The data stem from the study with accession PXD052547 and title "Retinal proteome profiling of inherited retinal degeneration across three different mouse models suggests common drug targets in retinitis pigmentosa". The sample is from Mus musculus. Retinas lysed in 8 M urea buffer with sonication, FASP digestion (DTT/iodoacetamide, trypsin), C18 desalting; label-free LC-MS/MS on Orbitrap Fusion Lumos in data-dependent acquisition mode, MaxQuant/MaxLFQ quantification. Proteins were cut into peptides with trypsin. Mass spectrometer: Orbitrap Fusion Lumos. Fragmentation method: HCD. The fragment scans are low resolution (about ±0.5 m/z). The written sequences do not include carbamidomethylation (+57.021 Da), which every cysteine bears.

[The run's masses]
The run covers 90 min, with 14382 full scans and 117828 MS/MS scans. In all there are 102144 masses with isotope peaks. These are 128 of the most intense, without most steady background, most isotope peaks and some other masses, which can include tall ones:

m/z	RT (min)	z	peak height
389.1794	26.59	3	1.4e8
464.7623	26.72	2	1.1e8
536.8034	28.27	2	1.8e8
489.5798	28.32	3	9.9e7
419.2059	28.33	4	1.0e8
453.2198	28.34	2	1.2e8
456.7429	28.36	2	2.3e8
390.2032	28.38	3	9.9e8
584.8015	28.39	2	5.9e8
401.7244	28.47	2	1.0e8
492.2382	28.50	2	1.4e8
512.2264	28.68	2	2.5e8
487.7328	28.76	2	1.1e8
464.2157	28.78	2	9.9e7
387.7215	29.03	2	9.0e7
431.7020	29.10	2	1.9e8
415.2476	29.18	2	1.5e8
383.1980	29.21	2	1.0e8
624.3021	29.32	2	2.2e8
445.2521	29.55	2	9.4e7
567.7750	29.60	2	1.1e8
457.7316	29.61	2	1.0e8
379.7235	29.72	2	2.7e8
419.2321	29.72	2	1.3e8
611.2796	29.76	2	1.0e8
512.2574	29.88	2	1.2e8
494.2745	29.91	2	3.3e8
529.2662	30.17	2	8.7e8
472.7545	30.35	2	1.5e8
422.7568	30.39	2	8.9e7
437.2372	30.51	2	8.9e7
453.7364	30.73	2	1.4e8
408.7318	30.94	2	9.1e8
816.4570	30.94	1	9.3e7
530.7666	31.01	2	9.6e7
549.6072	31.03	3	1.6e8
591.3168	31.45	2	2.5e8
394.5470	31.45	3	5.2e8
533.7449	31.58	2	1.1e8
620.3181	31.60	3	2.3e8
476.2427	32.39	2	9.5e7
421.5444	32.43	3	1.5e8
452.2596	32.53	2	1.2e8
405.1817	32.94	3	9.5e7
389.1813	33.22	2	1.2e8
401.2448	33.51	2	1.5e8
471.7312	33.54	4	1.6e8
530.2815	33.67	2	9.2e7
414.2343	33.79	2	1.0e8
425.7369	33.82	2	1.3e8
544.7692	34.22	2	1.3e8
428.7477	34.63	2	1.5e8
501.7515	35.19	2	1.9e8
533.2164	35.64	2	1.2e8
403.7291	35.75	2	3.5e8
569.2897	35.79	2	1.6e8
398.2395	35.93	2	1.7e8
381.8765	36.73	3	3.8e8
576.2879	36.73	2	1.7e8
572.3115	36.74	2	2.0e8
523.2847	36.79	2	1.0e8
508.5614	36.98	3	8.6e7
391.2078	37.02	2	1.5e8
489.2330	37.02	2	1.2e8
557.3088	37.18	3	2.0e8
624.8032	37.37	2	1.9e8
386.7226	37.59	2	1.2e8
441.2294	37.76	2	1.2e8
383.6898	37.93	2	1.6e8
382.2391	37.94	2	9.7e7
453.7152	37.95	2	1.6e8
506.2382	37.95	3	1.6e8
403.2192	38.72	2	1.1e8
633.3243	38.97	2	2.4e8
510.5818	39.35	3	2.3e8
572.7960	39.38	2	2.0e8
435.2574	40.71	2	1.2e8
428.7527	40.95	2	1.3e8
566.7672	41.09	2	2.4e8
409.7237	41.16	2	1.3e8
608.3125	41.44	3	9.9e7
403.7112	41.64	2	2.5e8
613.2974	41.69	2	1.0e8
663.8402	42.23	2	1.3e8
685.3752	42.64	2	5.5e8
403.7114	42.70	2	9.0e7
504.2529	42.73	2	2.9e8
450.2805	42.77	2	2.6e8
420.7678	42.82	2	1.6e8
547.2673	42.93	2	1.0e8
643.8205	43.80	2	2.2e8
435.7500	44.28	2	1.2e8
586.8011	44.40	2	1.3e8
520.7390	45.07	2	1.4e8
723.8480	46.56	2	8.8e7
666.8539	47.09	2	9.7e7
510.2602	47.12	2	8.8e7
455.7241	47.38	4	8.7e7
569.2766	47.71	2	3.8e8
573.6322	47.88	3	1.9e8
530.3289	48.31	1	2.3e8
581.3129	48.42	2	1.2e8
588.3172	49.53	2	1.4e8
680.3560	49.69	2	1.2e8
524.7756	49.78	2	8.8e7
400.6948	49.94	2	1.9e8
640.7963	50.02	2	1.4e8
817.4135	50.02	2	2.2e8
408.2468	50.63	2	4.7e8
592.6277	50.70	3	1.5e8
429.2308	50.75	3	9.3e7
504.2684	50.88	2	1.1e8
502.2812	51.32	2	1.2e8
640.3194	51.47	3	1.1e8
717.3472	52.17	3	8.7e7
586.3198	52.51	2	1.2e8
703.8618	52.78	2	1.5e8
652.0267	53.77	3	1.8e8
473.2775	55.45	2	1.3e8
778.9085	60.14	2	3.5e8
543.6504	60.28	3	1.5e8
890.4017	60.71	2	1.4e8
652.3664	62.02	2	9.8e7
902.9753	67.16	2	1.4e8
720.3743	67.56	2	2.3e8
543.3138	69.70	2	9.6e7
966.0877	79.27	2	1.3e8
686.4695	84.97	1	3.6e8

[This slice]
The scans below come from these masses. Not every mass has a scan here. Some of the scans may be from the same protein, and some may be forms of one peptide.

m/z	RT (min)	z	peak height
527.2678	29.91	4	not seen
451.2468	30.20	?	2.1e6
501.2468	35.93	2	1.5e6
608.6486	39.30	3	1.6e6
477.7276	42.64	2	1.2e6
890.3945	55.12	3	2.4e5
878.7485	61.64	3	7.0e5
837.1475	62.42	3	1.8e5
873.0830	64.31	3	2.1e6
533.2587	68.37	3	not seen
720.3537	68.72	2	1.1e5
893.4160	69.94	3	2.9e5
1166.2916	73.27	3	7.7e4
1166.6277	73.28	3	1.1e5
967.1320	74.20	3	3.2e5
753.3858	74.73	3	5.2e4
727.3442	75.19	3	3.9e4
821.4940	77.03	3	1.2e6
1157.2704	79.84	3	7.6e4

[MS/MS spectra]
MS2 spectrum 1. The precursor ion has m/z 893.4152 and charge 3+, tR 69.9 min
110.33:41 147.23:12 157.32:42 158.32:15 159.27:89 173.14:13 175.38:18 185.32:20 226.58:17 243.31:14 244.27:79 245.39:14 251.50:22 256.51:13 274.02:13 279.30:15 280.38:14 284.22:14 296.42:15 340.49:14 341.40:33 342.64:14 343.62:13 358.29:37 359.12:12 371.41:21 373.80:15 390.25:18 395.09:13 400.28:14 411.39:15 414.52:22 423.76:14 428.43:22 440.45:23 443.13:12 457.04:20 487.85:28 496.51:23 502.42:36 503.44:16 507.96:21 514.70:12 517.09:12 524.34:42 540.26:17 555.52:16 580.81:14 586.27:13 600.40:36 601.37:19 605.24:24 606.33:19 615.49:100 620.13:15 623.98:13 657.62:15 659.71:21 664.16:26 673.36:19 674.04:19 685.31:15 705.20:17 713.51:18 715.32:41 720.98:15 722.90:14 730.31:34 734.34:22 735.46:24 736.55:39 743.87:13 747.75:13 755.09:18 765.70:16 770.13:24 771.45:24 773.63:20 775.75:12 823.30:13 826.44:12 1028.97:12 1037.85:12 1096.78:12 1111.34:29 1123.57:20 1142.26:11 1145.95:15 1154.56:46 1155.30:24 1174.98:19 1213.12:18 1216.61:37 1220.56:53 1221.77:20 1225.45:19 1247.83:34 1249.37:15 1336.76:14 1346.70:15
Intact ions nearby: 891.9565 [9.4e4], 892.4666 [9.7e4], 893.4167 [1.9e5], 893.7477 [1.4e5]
Matches:
* SPWSM(+15.99)DEN(+0.98)LMHISYEAGILENPK | medium, 65%
* SPWSM(+15.99)DENLMHISYEAGILENPK selected as M+1 | very low, 15%
* other | very low, 20%
From: Argininosuccinate synthase (Ass1, P16460), if the peptide is right
Peak labels for the leading candidate: 110.33 [H immonium]; 147.23 [y1]; 157.32 [a2]; 159.27 [W immonium]; 185.32 [b2]; 244.27 [y2]; 358.29 [y3]; 359.12 [y3 isotope]; 600.40 [y5]; 601.37 [y5 isotope]; 605.24 [b5]; 673.36 [b11^2+]; 713.51 [y6]; 773.63 [b13^2+]; 1037.85 [y18^2+]; 1096.78 [b19^2+]; 1111.34 [y19^2+]; 1154.56 [y20^2+]; 1220.56 [y11]; 1247.83 [y21^2+]

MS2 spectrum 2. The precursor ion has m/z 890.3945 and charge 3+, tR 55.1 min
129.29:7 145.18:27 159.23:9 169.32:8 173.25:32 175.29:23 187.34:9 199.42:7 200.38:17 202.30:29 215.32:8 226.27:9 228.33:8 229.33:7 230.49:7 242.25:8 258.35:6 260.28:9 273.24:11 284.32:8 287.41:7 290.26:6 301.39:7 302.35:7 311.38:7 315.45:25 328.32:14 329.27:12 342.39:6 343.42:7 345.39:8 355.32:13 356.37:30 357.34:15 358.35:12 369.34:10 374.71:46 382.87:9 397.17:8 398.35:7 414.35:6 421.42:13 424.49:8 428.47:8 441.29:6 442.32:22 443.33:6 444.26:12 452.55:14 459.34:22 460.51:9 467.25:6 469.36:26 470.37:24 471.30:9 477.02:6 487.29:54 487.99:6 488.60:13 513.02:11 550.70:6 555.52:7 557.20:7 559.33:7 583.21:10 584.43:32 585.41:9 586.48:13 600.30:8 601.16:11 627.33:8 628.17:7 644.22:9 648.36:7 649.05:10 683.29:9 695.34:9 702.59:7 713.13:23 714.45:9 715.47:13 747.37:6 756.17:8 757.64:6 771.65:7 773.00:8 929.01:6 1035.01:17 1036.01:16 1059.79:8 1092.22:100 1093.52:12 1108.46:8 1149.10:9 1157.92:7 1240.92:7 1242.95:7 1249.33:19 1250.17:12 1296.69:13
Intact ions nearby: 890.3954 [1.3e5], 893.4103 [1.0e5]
Matches:
* TASNIIDVSAADSQGMEQ(+0.98)HEYMDR | low, 50%
* TASNIIDVSAADSQGMEQHEYMDR selected as M+1 | very low, 35%
* other | very low, 15%
Either deamidation, or the instrument picked a heavier isotope.
From: Ragulator complex protein LAMTOR1 (Lamtor1, Q9CQ22)
Peak labels for the leading candidate: 145.18 [a2]; 173.25 [b2]; 175.29 [y1]; 242.25 [b3-H2O]; 260.28 [b3]; 273.24 [y2-NH3]; 290.26 [y2]; 356.37 [b4-H2O]; 421.42 [y3]; 469.36 [b5-H2O]; 487.29 [b5]; 584.43 [y4]; 585.41 [y4 isotope]; 649.05 [y10^2+]; 713.13 [y11^2+]; 715.47 [b7]; 1092.22 [y19^2+]; 1108.46 [y8]; 1249.33 [y22^2+]; 1296.69 [y10]

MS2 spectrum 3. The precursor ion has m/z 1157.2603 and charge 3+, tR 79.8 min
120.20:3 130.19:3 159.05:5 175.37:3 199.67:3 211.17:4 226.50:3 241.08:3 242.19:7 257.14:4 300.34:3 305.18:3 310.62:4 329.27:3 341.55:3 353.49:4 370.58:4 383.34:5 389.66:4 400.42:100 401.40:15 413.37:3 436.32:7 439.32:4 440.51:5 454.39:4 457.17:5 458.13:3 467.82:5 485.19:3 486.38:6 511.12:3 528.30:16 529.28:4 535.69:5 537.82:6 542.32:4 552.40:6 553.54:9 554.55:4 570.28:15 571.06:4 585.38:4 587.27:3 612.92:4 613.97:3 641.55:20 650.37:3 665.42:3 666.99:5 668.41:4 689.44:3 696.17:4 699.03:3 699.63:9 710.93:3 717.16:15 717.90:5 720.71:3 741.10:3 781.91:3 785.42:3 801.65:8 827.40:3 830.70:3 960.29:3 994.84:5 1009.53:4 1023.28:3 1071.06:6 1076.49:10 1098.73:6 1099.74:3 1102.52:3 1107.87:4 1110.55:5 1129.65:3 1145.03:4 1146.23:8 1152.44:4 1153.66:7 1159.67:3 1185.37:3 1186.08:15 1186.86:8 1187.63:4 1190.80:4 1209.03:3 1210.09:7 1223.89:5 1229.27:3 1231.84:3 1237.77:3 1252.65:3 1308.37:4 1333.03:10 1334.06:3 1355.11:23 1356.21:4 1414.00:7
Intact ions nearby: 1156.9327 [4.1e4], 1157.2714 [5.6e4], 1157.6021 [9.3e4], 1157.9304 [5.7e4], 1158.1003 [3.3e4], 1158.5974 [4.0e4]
Matches:
* GSVPIVN(+0.98)LKDEVLSPSWDSLFSGSQGQLQPGAR | fairly high, 90%
From: Collagen alpha-1(XVIII) chain (Col18a1, P39061)
Peak labels: 120.20 [F immonium]; 175.37 [y1]; 400.42 [y4]; 401.40 [y4 isotope]; 454.39 [b5]; 528.30 [y5]; 529.28 [y5 isotope]; 553.54 [b6]; 554.55 [b6 isotope]; 641.55 [y6]; 668.41 [b7]; 1076.49 [y30^3+]; 1098.73 [y11]; 1099.74 [y11 isotope]; 1153.66 [b11]; 1223.89 [y23^2+]; 1333.03 [y13]; 1334.06 [y13 isotope]

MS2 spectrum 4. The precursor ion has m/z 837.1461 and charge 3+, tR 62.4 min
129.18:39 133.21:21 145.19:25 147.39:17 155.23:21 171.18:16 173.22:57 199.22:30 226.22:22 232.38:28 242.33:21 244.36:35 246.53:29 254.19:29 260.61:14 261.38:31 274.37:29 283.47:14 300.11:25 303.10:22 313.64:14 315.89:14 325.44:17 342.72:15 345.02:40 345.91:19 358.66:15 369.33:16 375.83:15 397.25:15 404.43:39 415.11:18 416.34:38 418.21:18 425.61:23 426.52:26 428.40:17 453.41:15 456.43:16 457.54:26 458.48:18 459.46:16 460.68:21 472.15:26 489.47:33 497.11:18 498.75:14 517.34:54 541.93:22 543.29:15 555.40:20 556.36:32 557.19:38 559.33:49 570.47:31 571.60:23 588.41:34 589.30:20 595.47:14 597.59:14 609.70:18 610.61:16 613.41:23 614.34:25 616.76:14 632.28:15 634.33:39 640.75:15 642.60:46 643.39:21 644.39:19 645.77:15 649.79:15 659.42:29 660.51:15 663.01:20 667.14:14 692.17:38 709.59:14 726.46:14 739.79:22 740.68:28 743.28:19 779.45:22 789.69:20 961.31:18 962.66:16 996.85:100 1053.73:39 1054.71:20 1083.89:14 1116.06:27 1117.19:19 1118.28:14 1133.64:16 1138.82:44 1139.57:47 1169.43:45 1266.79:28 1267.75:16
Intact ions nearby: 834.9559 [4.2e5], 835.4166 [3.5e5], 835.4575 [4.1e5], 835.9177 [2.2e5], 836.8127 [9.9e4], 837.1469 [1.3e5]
Matches:
* TAACLAAGNTVVIKPAQVTPLTALK selected as M+1 | low, 55%
* TAACLAAGNTVVIKPAQ(+0.98)VTPLTALK | very low, 20%
* TAACLAAGN(+0.98)TVVIKPAQVTPLTALK | very low, 15%
* other | very low, 10%
From: Cytosolic 10-formyltetrahydrofolate dehydrogenase (Aldh1l1, Q8R0Y6)
Peak labels for the leading candidate: 129.18 [y1-H2O]; 145.19 [a2]; 155.23 [b2-H2O]; 173.22 [b2]; 226.22 [b3-H2O]; 242.33 [y2-H2O]; 244.36 [b3]; 404.43 [b4]; 517.34 [b5]; 556.36 [b12-H2O^2+]; 588.41 [b6]; 634.33 [y12^2+]; 642.60 [y6]; 659.42 [b7]; 660.51 [b7 isotope]; 789.69 [y15^2+]; 961.31 [y19^2+]; 996.85 [y20^2+]; 1138.82 [y11]

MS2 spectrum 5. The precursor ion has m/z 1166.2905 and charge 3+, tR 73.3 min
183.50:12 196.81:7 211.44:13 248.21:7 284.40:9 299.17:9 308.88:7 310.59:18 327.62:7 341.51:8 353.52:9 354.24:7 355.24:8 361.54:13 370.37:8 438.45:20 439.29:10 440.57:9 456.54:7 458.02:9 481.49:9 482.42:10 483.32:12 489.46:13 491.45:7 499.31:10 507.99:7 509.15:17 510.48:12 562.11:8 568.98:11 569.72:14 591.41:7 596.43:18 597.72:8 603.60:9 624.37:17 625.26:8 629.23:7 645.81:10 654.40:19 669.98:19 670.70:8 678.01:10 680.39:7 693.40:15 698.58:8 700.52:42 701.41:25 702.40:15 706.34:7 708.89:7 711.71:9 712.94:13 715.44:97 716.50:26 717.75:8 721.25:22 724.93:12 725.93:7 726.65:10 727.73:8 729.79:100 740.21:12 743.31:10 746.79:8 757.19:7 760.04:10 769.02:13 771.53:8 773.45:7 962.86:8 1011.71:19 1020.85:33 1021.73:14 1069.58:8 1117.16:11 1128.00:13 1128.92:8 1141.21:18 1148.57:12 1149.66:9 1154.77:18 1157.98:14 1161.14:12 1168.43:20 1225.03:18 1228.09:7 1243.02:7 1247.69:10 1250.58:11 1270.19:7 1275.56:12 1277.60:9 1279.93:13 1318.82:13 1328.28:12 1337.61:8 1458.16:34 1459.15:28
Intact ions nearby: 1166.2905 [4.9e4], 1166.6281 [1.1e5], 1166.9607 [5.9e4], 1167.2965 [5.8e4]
Matches:
* IKQESNQIGPEGGILSSTTVPLVQASFPEGALTK | fairly high, 90%
From: Ankyrin-3 (Ank3, G5E8K5)
Peak labels: 353.52 [b3-NH3]; 361.54 [y3]; 370.37 [b3]; 481.49 [b4-H2O]; 489.46 [y5]; 700.52 [b6]; 715.44 [y7]; 716.50 [y7 isotope]; 726.65 [b14^2+]; 729.79 [y14^2+]; 1020.85 [y10 or b20^2+]; 1225.03 [b11]; 1250.58 [y25^2+]; 1458.16 [y14]; 1459.15 [y14 isotope]

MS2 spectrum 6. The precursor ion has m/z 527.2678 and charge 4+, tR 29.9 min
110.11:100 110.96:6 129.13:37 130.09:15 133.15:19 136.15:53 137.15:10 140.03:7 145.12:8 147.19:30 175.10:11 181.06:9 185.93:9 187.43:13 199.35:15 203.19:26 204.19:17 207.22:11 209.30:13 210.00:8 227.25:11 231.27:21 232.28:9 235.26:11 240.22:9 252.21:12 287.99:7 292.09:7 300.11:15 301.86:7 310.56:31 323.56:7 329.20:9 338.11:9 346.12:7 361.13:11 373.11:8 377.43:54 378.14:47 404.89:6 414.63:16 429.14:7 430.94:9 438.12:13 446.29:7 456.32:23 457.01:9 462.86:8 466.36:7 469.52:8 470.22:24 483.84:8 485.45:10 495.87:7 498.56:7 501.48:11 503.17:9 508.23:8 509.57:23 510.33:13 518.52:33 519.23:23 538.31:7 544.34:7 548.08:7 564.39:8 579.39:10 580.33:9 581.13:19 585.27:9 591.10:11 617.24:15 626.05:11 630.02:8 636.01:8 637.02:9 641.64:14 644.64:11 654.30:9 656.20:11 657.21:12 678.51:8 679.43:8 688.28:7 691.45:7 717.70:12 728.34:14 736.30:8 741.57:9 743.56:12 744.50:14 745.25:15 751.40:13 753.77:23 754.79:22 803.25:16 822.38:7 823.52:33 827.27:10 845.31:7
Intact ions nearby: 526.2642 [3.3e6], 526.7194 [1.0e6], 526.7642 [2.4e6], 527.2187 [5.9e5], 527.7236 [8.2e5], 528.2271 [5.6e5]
Matches:
* PGPPGPPGPPGPPGAMGASAGQVR | medium, 75%
* other | very low, 25%
From: Collagen alpha-1(XVIII) chain (Col18a1, P39061), if the peptide is right
Peak labels: 175.10 [y1]; 252.21 [b3 or b6^2+]; 373.11 [y8^2+]; 378.14 [a5 or b9^2+]; 503.17 [b6 or b12^2+]; 617.24 [y6]; 657.21 [b8]; 688.28 [y7]; 736.30 [b9-H2O or b18-H2O^2+]; 745.25 [y8 or b18^2+]; 753.77 [y17^2+]

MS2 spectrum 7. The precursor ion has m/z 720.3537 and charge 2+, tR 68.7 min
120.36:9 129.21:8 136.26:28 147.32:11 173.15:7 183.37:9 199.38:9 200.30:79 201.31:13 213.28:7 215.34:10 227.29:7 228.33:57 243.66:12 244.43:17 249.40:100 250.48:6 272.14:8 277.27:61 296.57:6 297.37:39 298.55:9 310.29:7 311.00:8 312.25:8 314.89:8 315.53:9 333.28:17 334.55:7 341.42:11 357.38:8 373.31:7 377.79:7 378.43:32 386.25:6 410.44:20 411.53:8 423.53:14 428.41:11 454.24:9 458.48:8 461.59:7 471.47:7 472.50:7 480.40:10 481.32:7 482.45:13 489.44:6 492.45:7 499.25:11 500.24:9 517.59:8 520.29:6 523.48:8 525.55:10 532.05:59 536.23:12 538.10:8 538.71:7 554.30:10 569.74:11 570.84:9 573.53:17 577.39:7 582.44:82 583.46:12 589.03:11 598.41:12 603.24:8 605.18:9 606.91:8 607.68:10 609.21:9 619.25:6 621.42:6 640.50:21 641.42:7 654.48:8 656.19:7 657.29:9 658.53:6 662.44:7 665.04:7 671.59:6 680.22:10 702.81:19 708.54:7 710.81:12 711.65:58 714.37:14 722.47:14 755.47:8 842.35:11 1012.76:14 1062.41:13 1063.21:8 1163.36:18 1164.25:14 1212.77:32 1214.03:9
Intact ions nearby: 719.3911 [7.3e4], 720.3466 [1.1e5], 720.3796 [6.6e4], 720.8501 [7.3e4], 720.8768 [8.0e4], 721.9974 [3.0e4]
Matches:
* NLSLAVSDCFWK | high, 99%
From: Dynamin-like GTPase OPA1, mitochondrial (Opa1, P58281)
Peak labels: 120.36 [F immonium]; 129.21 [y1-H2O]; 147.32 [y1]; 200.30 [a2]; 228.33 [b2]; 297.37 [b3-H2O]; 333.28 [y2]; 410.44 [b4-H2O]; 428.41 [b4]; 480.40 [y3]; 482.45 [b5-NH3]; 606.91 [y10^2+]; 640.50 [y4]; 641.42 [y4 isotope]; 711.65 [precursor-H2O^2+]; 755.47 [y5]; 1012.76 [y8]; 1212.77 [y10]

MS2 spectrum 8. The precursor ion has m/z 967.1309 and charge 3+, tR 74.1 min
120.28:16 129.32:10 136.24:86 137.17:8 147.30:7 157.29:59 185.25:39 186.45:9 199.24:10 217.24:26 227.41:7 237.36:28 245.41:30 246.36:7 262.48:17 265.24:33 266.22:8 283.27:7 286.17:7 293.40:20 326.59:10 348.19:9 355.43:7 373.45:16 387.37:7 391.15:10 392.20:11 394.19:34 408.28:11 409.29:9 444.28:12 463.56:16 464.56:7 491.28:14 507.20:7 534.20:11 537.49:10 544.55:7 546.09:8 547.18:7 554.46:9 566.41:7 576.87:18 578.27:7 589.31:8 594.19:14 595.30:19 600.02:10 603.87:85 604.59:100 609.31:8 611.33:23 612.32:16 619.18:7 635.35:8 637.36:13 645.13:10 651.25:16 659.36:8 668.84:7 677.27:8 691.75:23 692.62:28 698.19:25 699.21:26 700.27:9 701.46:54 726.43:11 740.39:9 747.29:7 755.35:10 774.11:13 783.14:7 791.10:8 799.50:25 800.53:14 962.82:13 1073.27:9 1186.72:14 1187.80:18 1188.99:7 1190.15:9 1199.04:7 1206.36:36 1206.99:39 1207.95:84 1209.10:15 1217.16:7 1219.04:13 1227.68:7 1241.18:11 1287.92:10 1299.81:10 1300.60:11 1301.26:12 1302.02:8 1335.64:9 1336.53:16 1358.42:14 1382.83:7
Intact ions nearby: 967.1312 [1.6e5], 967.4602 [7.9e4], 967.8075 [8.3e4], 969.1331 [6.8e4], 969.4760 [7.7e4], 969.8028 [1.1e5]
Matches:
* AIYDIERPDLITYEPFYTSGYEDK selected as M+1 | fairly high, 85%
* other | very low, 15%
From: Actin-binding LIM protein 1 (Ablim1, Q8K4G5)
Peak labels: 120.28 [F immonium]; 136.24 [Y immonium]; 147.30 [y1]; 157.29 [a2]; 185.25 [b2]; 262.48 [y2]; 348.19 [b3]; 391.15 [y3]; 537.49 [b9^2+]; 554.46 [y4]; 603.87 [y10^2+]; 611.33 [y5]; 799.50 [y7]; 1186.72 [b10]; 1206.36 [y10]; 1219.04 [y20^2+]; 1299.81 [b11]; 1335.64 [y11]; 1382.83 [b12-H2O]

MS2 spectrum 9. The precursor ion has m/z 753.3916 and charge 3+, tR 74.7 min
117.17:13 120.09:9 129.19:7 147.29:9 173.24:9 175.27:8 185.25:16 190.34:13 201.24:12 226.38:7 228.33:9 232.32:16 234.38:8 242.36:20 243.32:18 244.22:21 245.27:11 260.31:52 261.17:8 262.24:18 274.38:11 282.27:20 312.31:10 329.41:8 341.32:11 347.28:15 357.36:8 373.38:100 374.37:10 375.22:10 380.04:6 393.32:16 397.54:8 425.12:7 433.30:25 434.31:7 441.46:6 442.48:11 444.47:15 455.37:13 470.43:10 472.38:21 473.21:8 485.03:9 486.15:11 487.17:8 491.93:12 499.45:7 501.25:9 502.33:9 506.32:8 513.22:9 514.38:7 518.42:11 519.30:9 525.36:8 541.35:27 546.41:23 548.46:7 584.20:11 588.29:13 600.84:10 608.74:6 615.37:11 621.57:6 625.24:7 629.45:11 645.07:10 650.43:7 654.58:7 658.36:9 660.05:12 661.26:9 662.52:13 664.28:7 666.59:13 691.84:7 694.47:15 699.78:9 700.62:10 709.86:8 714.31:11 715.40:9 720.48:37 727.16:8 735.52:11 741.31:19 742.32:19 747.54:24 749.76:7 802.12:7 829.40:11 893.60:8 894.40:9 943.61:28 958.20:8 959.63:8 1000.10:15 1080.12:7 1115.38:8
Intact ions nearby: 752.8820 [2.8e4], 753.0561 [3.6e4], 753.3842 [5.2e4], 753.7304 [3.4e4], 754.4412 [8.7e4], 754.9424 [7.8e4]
Matches:
* VCLVQ(+0.98)GTAEALNAVHSFIAEK | medium, 80%
* VCLVQGTAEALN(+0.98)AVHSFIAEK | very low, 10%
Localization is not certain.
From: RNA-binding protein Nova-2 (Nova2, A0A1W2P872)
Peak labels for the leading candidate: 120.09 [F immonium]; 129.19 [y1-H2O]; 147.29 [y1]; 260.31 [b2]; 347.28 [y3]; 373.38 [b3]; 374.37 [b3 isotope]; 472.38 [b4]; 473.21 [b4 isotope]; 629.45 [b12^2+ or y18^3+]; 650.43 [y12^2+]; 658.36 [b6]; 694.47 [y6]; 720.48 [y20^3+]; 747.54 [precursor-H2O^3+]; 894.40 [y17^2+]; 943.61 [y18^2+]; 959.63 [b9]; 1000.10 [y19^2+]; 1080.12 [y20^2+]

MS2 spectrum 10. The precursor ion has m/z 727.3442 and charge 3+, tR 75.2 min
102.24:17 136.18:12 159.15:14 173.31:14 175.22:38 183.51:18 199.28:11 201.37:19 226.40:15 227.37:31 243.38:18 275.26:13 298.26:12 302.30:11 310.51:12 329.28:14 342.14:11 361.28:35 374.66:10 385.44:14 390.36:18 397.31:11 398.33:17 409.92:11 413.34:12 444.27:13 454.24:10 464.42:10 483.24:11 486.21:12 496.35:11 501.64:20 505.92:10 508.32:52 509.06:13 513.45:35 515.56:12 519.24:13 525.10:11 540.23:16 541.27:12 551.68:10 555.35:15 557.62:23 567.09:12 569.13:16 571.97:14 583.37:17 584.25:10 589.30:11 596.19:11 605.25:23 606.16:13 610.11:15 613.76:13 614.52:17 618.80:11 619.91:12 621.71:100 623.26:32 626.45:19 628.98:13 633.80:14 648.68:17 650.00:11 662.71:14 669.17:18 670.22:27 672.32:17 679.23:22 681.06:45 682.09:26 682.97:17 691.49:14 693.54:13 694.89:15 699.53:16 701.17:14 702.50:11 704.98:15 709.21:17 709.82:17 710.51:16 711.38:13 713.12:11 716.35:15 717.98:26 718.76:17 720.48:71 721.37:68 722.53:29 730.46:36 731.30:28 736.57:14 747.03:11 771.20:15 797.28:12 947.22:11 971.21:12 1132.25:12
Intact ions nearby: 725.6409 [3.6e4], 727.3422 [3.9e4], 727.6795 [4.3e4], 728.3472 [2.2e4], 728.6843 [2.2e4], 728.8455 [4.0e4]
Matches:
* HFIDSELECN(+0.98)DVVLFWR | medium, 65%
* HFIDSELECNDVVLFWR selected as M+1 | very low, 25%
Either deamidation, or the instrument picked a heavier isotope.
From: Dynamin-like GTPase OPA1, mitochondrial (Opa1, P58281)
Peak labels for the leading candidate: 159.15 [W immonium]; 175.22 [y1]; 361.28 [y2]; 398.33 [b3]; 486.21 [b8^2+]; 508.32 [y3]; 513.45 [b4]; 681.06 [b11^2+]; 702.50 [y5-H2O]; 720.48 [y5]

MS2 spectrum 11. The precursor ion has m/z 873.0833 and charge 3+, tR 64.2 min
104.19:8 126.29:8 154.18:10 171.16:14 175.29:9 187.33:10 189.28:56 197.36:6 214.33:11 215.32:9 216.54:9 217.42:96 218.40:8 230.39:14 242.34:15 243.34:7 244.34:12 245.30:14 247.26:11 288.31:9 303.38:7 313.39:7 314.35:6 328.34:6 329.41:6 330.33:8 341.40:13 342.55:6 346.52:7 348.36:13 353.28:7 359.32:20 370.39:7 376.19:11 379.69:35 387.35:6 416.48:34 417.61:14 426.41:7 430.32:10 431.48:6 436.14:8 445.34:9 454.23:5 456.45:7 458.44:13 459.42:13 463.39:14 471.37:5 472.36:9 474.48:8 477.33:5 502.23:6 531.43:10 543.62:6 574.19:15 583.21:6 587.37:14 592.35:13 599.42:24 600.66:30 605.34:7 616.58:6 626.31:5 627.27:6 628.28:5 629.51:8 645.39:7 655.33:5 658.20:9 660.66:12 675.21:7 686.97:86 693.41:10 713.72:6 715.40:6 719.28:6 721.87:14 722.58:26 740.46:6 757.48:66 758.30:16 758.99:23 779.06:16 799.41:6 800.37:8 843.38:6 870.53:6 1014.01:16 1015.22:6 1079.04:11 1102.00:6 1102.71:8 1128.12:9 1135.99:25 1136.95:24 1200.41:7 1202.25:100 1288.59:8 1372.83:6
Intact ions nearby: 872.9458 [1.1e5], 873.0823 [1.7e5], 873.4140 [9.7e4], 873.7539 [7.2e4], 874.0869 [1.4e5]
Matches:
* SEMDETQIQLAGDDVDLPEDLRK | high, 99%
From: Complexin-4 (Cplx4, Q80WM3)
Peak labels: 104.19 [M immonium]; 189.28 [a2]; 217.42 [b2]; 303.38 [y2]; 330.33 [b3-H2O]; 348.36 [b3]; 379.69 [y6^2+]; 416.48 [y3]; 436.14 [y7^2+]; 445.34 [b4-H2O]; 463.39 [b4]; 531.43 [y4]; 592.35 [b5]; 600.66 [y10^2+]; 658.20 [y11^2+]; 660.66 [y5]; 693.41 [b6]; 721.87 [y13^2+]; 757.48 [y6]; 758.30 [y6 isotope]; 870.53 [y7]; 1014.01 [y18^2+]; 1135.99 [y20^2+]

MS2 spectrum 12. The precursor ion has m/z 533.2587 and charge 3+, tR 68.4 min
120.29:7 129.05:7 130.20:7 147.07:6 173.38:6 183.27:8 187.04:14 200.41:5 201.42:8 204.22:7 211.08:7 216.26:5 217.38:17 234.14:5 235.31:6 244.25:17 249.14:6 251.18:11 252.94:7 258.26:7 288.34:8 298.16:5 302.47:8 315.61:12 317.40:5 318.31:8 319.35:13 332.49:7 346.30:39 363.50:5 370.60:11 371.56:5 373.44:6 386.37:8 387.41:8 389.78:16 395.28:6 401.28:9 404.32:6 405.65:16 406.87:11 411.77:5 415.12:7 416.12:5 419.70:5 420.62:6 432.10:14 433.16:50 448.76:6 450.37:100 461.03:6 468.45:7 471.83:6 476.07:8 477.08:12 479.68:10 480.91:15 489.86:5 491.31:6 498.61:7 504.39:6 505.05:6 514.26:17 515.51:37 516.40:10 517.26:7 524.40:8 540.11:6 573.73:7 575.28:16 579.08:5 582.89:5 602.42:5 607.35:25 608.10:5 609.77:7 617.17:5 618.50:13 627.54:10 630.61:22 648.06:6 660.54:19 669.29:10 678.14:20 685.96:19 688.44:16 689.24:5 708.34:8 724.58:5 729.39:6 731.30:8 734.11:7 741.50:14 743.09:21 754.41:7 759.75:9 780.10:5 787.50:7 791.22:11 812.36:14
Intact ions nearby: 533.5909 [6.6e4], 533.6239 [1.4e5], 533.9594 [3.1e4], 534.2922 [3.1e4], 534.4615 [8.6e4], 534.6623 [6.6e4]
Matches:
* DTESDVSKM(+15.99)SELLK | medium, 70%
* VCEDFGVIATFDPK | very low, 5%
* other | very low, 25%
More than one peptide fits the precursor and some of the fragments.
From: Kinectin (Ktn1, Q61595), if the peptide is right
Peak labels for the leading candidate: 217.38 [b2 or b4^2+]; 346.30 [b3]; 373.44 [y3]; 432.10 [b8^2+]; 433.16 [y7^2+ or b4]

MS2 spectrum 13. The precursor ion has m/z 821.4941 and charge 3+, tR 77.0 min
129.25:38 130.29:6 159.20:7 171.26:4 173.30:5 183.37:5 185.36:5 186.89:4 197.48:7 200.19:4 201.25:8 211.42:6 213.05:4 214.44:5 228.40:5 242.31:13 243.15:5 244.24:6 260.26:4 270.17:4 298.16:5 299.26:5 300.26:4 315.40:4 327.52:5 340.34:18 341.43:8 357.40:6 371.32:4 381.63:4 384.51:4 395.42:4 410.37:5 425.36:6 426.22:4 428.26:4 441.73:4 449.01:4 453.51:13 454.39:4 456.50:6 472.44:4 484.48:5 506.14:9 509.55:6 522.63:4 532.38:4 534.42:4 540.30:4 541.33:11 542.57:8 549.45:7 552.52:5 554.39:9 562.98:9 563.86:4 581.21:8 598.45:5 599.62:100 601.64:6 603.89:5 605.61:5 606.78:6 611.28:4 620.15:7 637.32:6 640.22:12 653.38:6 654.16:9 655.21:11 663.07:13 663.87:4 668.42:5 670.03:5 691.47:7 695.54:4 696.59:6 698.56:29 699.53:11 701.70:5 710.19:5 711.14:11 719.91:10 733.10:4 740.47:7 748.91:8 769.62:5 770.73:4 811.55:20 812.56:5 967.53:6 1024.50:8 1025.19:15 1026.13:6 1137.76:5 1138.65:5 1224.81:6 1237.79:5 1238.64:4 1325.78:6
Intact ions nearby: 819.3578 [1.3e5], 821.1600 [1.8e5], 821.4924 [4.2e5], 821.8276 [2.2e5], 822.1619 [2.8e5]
Matches:
* IKPTTLQVENISIGGVLVPLELK selected as M+1 | low, 60%
* IKPTTLQ(+0.98)VENISIGGVLVPLELK | very low, 15%
* IKPTTLQVEN(+0.98)ISIGGVLVPLELK | very low, 10%
* other | very low, 15%
From: CB1 cannabinoid receptor-interacting protein 1 (Cnrip1, Q5M8N0)
Peak labels for the leading candidate: 129.25 [y1-H2O]; 242.31 [b2]; 260.26 [y2]; 506.14 [b9^2+]; 541.33 [b5]; 562.98 [b10^2+]; 599.62 [y5]; 654.16 [b12-H2O^2+ or b6]; 663.07 [b12^2+]; 698.56 [y6]; 699.53 [y6 isotope]; 719.91 [b13^2+]; 811.55 [y7]; 812.56 [y7 isotope]; 967.53 [y9]; 1137.76 [y11]; 1224.81 [y12]; 1237.79 [b11]; 1238.64 [b11 isotope]

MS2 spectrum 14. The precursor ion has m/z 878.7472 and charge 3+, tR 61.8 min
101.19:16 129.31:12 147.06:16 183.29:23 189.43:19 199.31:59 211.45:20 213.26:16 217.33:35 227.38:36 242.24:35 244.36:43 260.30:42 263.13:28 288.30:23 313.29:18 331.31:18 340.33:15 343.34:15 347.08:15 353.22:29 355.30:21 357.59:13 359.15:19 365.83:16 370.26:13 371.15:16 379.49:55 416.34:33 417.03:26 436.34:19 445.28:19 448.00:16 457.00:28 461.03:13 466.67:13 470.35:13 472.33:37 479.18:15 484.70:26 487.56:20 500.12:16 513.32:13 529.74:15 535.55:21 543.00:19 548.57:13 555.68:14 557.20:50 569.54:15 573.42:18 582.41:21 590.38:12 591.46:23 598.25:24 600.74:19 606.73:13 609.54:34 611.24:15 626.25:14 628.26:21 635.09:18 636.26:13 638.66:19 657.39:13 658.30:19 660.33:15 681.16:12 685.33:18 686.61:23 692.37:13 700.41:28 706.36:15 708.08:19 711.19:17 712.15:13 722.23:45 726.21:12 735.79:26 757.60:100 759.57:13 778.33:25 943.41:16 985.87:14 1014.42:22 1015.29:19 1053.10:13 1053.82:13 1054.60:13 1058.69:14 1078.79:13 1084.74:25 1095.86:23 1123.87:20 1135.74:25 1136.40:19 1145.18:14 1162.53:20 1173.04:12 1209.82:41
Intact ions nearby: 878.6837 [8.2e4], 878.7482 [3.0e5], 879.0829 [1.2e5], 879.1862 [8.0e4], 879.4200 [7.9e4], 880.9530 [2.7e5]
Matches:
* SEM(+15.99)DETQIQLAGDDVDLPEDLRK selected as M+1 | medium, 80%
* other | very low, 20%
From: Complexin-4 (Cplx4, Q80WM3), if the peptide is right
Peak labels: 147.06 [y1]; 217.33 [b2]; 379.49 [y6^2+]; 416.34 [y3]; 479.18 [b4]; 590.38 [b5-H2O]; 658.30 [y11^2+]; 660.33 [y5 or b12^2+]; 686.61 [y12^2+]; 722.23 [y13^2+]; 757.60 [y6]; 1084.74 [y9]; 1135.74 [y20^2+]

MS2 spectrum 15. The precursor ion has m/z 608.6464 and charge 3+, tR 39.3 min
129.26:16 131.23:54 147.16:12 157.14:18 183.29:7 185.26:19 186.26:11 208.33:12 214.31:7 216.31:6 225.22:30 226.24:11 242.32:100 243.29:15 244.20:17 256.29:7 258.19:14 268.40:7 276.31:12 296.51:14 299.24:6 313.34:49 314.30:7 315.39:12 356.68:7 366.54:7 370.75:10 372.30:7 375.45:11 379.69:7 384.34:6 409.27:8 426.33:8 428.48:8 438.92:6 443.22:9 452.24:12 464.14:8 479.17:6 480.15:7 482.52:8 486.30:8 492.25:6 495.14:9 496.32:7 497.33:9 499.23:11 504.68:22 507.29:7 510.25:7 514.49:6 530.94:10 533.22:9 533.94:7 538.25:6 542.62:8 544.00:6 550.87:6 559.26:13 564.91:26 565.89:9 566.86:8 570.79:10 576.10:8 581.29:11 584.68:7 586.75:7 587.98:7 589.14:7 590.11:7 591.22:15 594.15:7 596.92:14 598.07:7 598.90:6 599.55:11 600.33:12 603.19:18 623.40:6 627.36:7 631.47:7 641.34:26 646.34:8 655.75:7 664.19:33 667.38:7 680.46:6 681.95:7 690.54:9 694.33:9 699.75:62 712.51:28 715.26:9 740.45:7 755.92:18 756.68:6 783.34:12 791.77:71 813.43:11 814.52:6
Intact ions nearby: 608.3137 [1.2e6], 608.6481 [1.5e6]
Matches:
* LQALANEQAATAHEVEK selected as M+1 | low, 60%
* LQALANEQ(+0.98)AATAHEVEK | very low, 20%
* LQALAN(+0.98)EQAATAHEVEK | very low, 5%
* other | very low, 15%
From: a variant or close relative of Kinectin (Ktn1, Q61595)
Peak labels for the leading candidate: 129.26 [y1-H2O]; 147.16 [y1]; 214.31 [a2]; 225.22 [b2-NH3]; 242.32 [b2]; 276.31 [y2]; 313.34 [b3]; 375.45 [y3]; 542.62 [y10^2+]; 623.40 [y5-H2O]; 641.34 [y5]; 664.19 [y12^2+]; 699.75 [y13^2+]; 712.51 [y6]; 740.45 [b7]; 755.92 [y14^2+]; 791.77 [y15^2+]; 813.43 [y7]; 814.52 [y7 isotope]

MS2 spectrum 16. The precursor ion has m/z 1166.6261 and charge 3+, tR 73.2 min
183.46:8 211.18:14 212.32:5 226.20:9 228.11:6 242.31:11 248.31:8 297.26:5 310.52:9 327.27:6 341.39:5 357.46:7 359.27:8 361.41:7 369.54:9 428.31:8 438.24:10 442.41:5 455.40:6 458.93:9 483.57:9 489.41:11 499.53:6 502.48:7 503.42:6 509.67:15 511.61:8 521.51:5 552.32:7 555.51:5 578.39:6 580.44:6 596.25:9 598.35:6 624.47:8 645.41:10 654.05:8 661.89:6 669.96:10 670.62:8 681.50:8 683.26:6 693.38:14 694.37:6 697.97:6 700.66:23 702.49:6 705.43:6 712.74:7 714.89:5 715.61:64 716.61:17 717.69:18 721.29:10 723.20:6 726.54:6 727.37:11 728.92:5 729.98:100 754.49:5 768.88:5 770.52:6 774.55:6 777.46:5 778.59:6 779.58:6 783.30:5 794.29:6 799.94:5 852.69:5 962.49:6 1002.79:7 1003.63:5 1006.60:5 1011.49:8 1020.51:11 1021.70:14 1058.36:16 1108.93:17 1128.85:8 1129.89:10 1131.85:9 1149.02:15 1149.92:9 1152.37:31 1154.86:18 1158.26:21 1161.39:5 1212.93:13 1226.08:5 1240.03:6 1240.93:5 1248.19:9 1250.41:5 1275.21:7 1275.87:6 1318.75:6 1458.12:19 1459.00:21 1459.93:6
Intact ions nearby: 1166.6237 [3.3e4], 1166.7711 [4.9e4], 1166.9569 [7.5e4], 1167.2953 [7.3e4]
Matches:
* IKQESNQIGPEGGILSSTTVPLVQASFPEGALTK selected as M+1 | low, 55%
* IKQESNQIGPEGGILSSTTVPLVQ(+0.98)ASFPEGALTK | very low, 25%
* other | very low, 20%
Either deamidation, or the instrument picked a heavier isotope.
From: Ankyrin-3 (Ank3, G5E8K5), if the peptide is right
Peak labels for the leading candidate: 242.31 [b2]; 248.31 [y2]; 361.41 [y3]; 489.41 [y5]; 499.53 [b4]; 624.47 [y12^2+]; 669.96 [b13^2+]; 700.66 [b6]; 715.61 [y7]; 716.61 [y7 isotope]; 1002.79 [y10-H2O]; 1003.63 [y10-H2O isotope]; 1020.51 [y10 or b20^2+]; 1108.93 [y22^2+]; 1149.02 [y11]; 1149.92 [y11 isotope]; 1250.41 [y25^2+]; 1458.12 [y14]; 1459.00 [y14 isotope]

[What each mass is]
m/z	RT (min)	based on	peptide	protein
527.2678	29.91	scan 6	PGPPGPPGPPGPPGAMGASAGQVR (uncertain)	Col18a1, if the peptide is right
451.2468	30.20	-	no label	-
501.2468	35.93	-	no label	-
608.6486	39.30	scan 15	LQALANEQAATAHEVEK selected as M+1 (modification uncertain)	a variant or close relative of Ktn1
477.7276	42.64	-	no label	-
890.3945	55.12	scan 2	TASNIIDVSAADSQGMEQ(+0.98)HEYMDR (uncertain)	Lamtor1
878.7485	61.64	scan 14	SEM(+15.99)DETQIQLAGDDVDLPEDLRK selected as M+1 (uncertain)	Cplx4, if the peptide is right
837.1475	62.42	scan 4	TAACLAAGNTVVIKPAQVTPLTALK selected as M+1 (modification uncertain)	Aldh1l1
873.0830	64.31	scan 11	SEMDETQIQLAGDDVDLPEDLRK	Cplx4
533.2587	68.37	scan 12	DTESDVSKM(+15.99)SELLK (uncertain)	Ktn1, if the peptide is right
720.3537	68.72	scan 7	NLSLAVSDCFWK	Opa1
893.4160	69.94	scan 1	SPWSM(+15.99)DEN(+0.98)LMHISYEAGILENPK (uncertain)	Ass1, if the peptide is right
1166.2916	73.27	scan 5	IKQESNQIGPEGGILSSTTVPLVQASFPEGALTK	Ank3
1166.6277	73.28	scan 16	IKQESNQIGPEGGILSSTTVPLVQASFPEGALTK selected as M+1 (uncertain)	Ank3, if the peptide is right
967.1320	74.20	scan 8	AIYDIERPDLITYEPFYTSGYEDK selected as M+1	Ablim1
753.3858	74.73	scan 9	VCLVQ(+0.98)GTAEALNAVHSFIAEK (site uncertain)	Nova2
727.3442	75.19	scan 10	HFIDSELECN(+0.98)DVVLFWR (uncertain)	Opa1
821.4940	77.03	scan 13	IKPTTLQVENISIGGVLVPLELK selected as M+1 (modification uncertain)	Cnrip1
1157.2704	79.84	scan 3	GSVPIVN(+0.98)LKDEVLSPSWDSLFSGSQGQLQPGAR	Col18a1

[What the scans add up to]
- Scans 7 and 10: 2 peptides of Dynamin-like GTPase OPA1, mitochondrial (Opa1, P58281). These scans cover residues 543-554 and 866-882 of its 960 residues.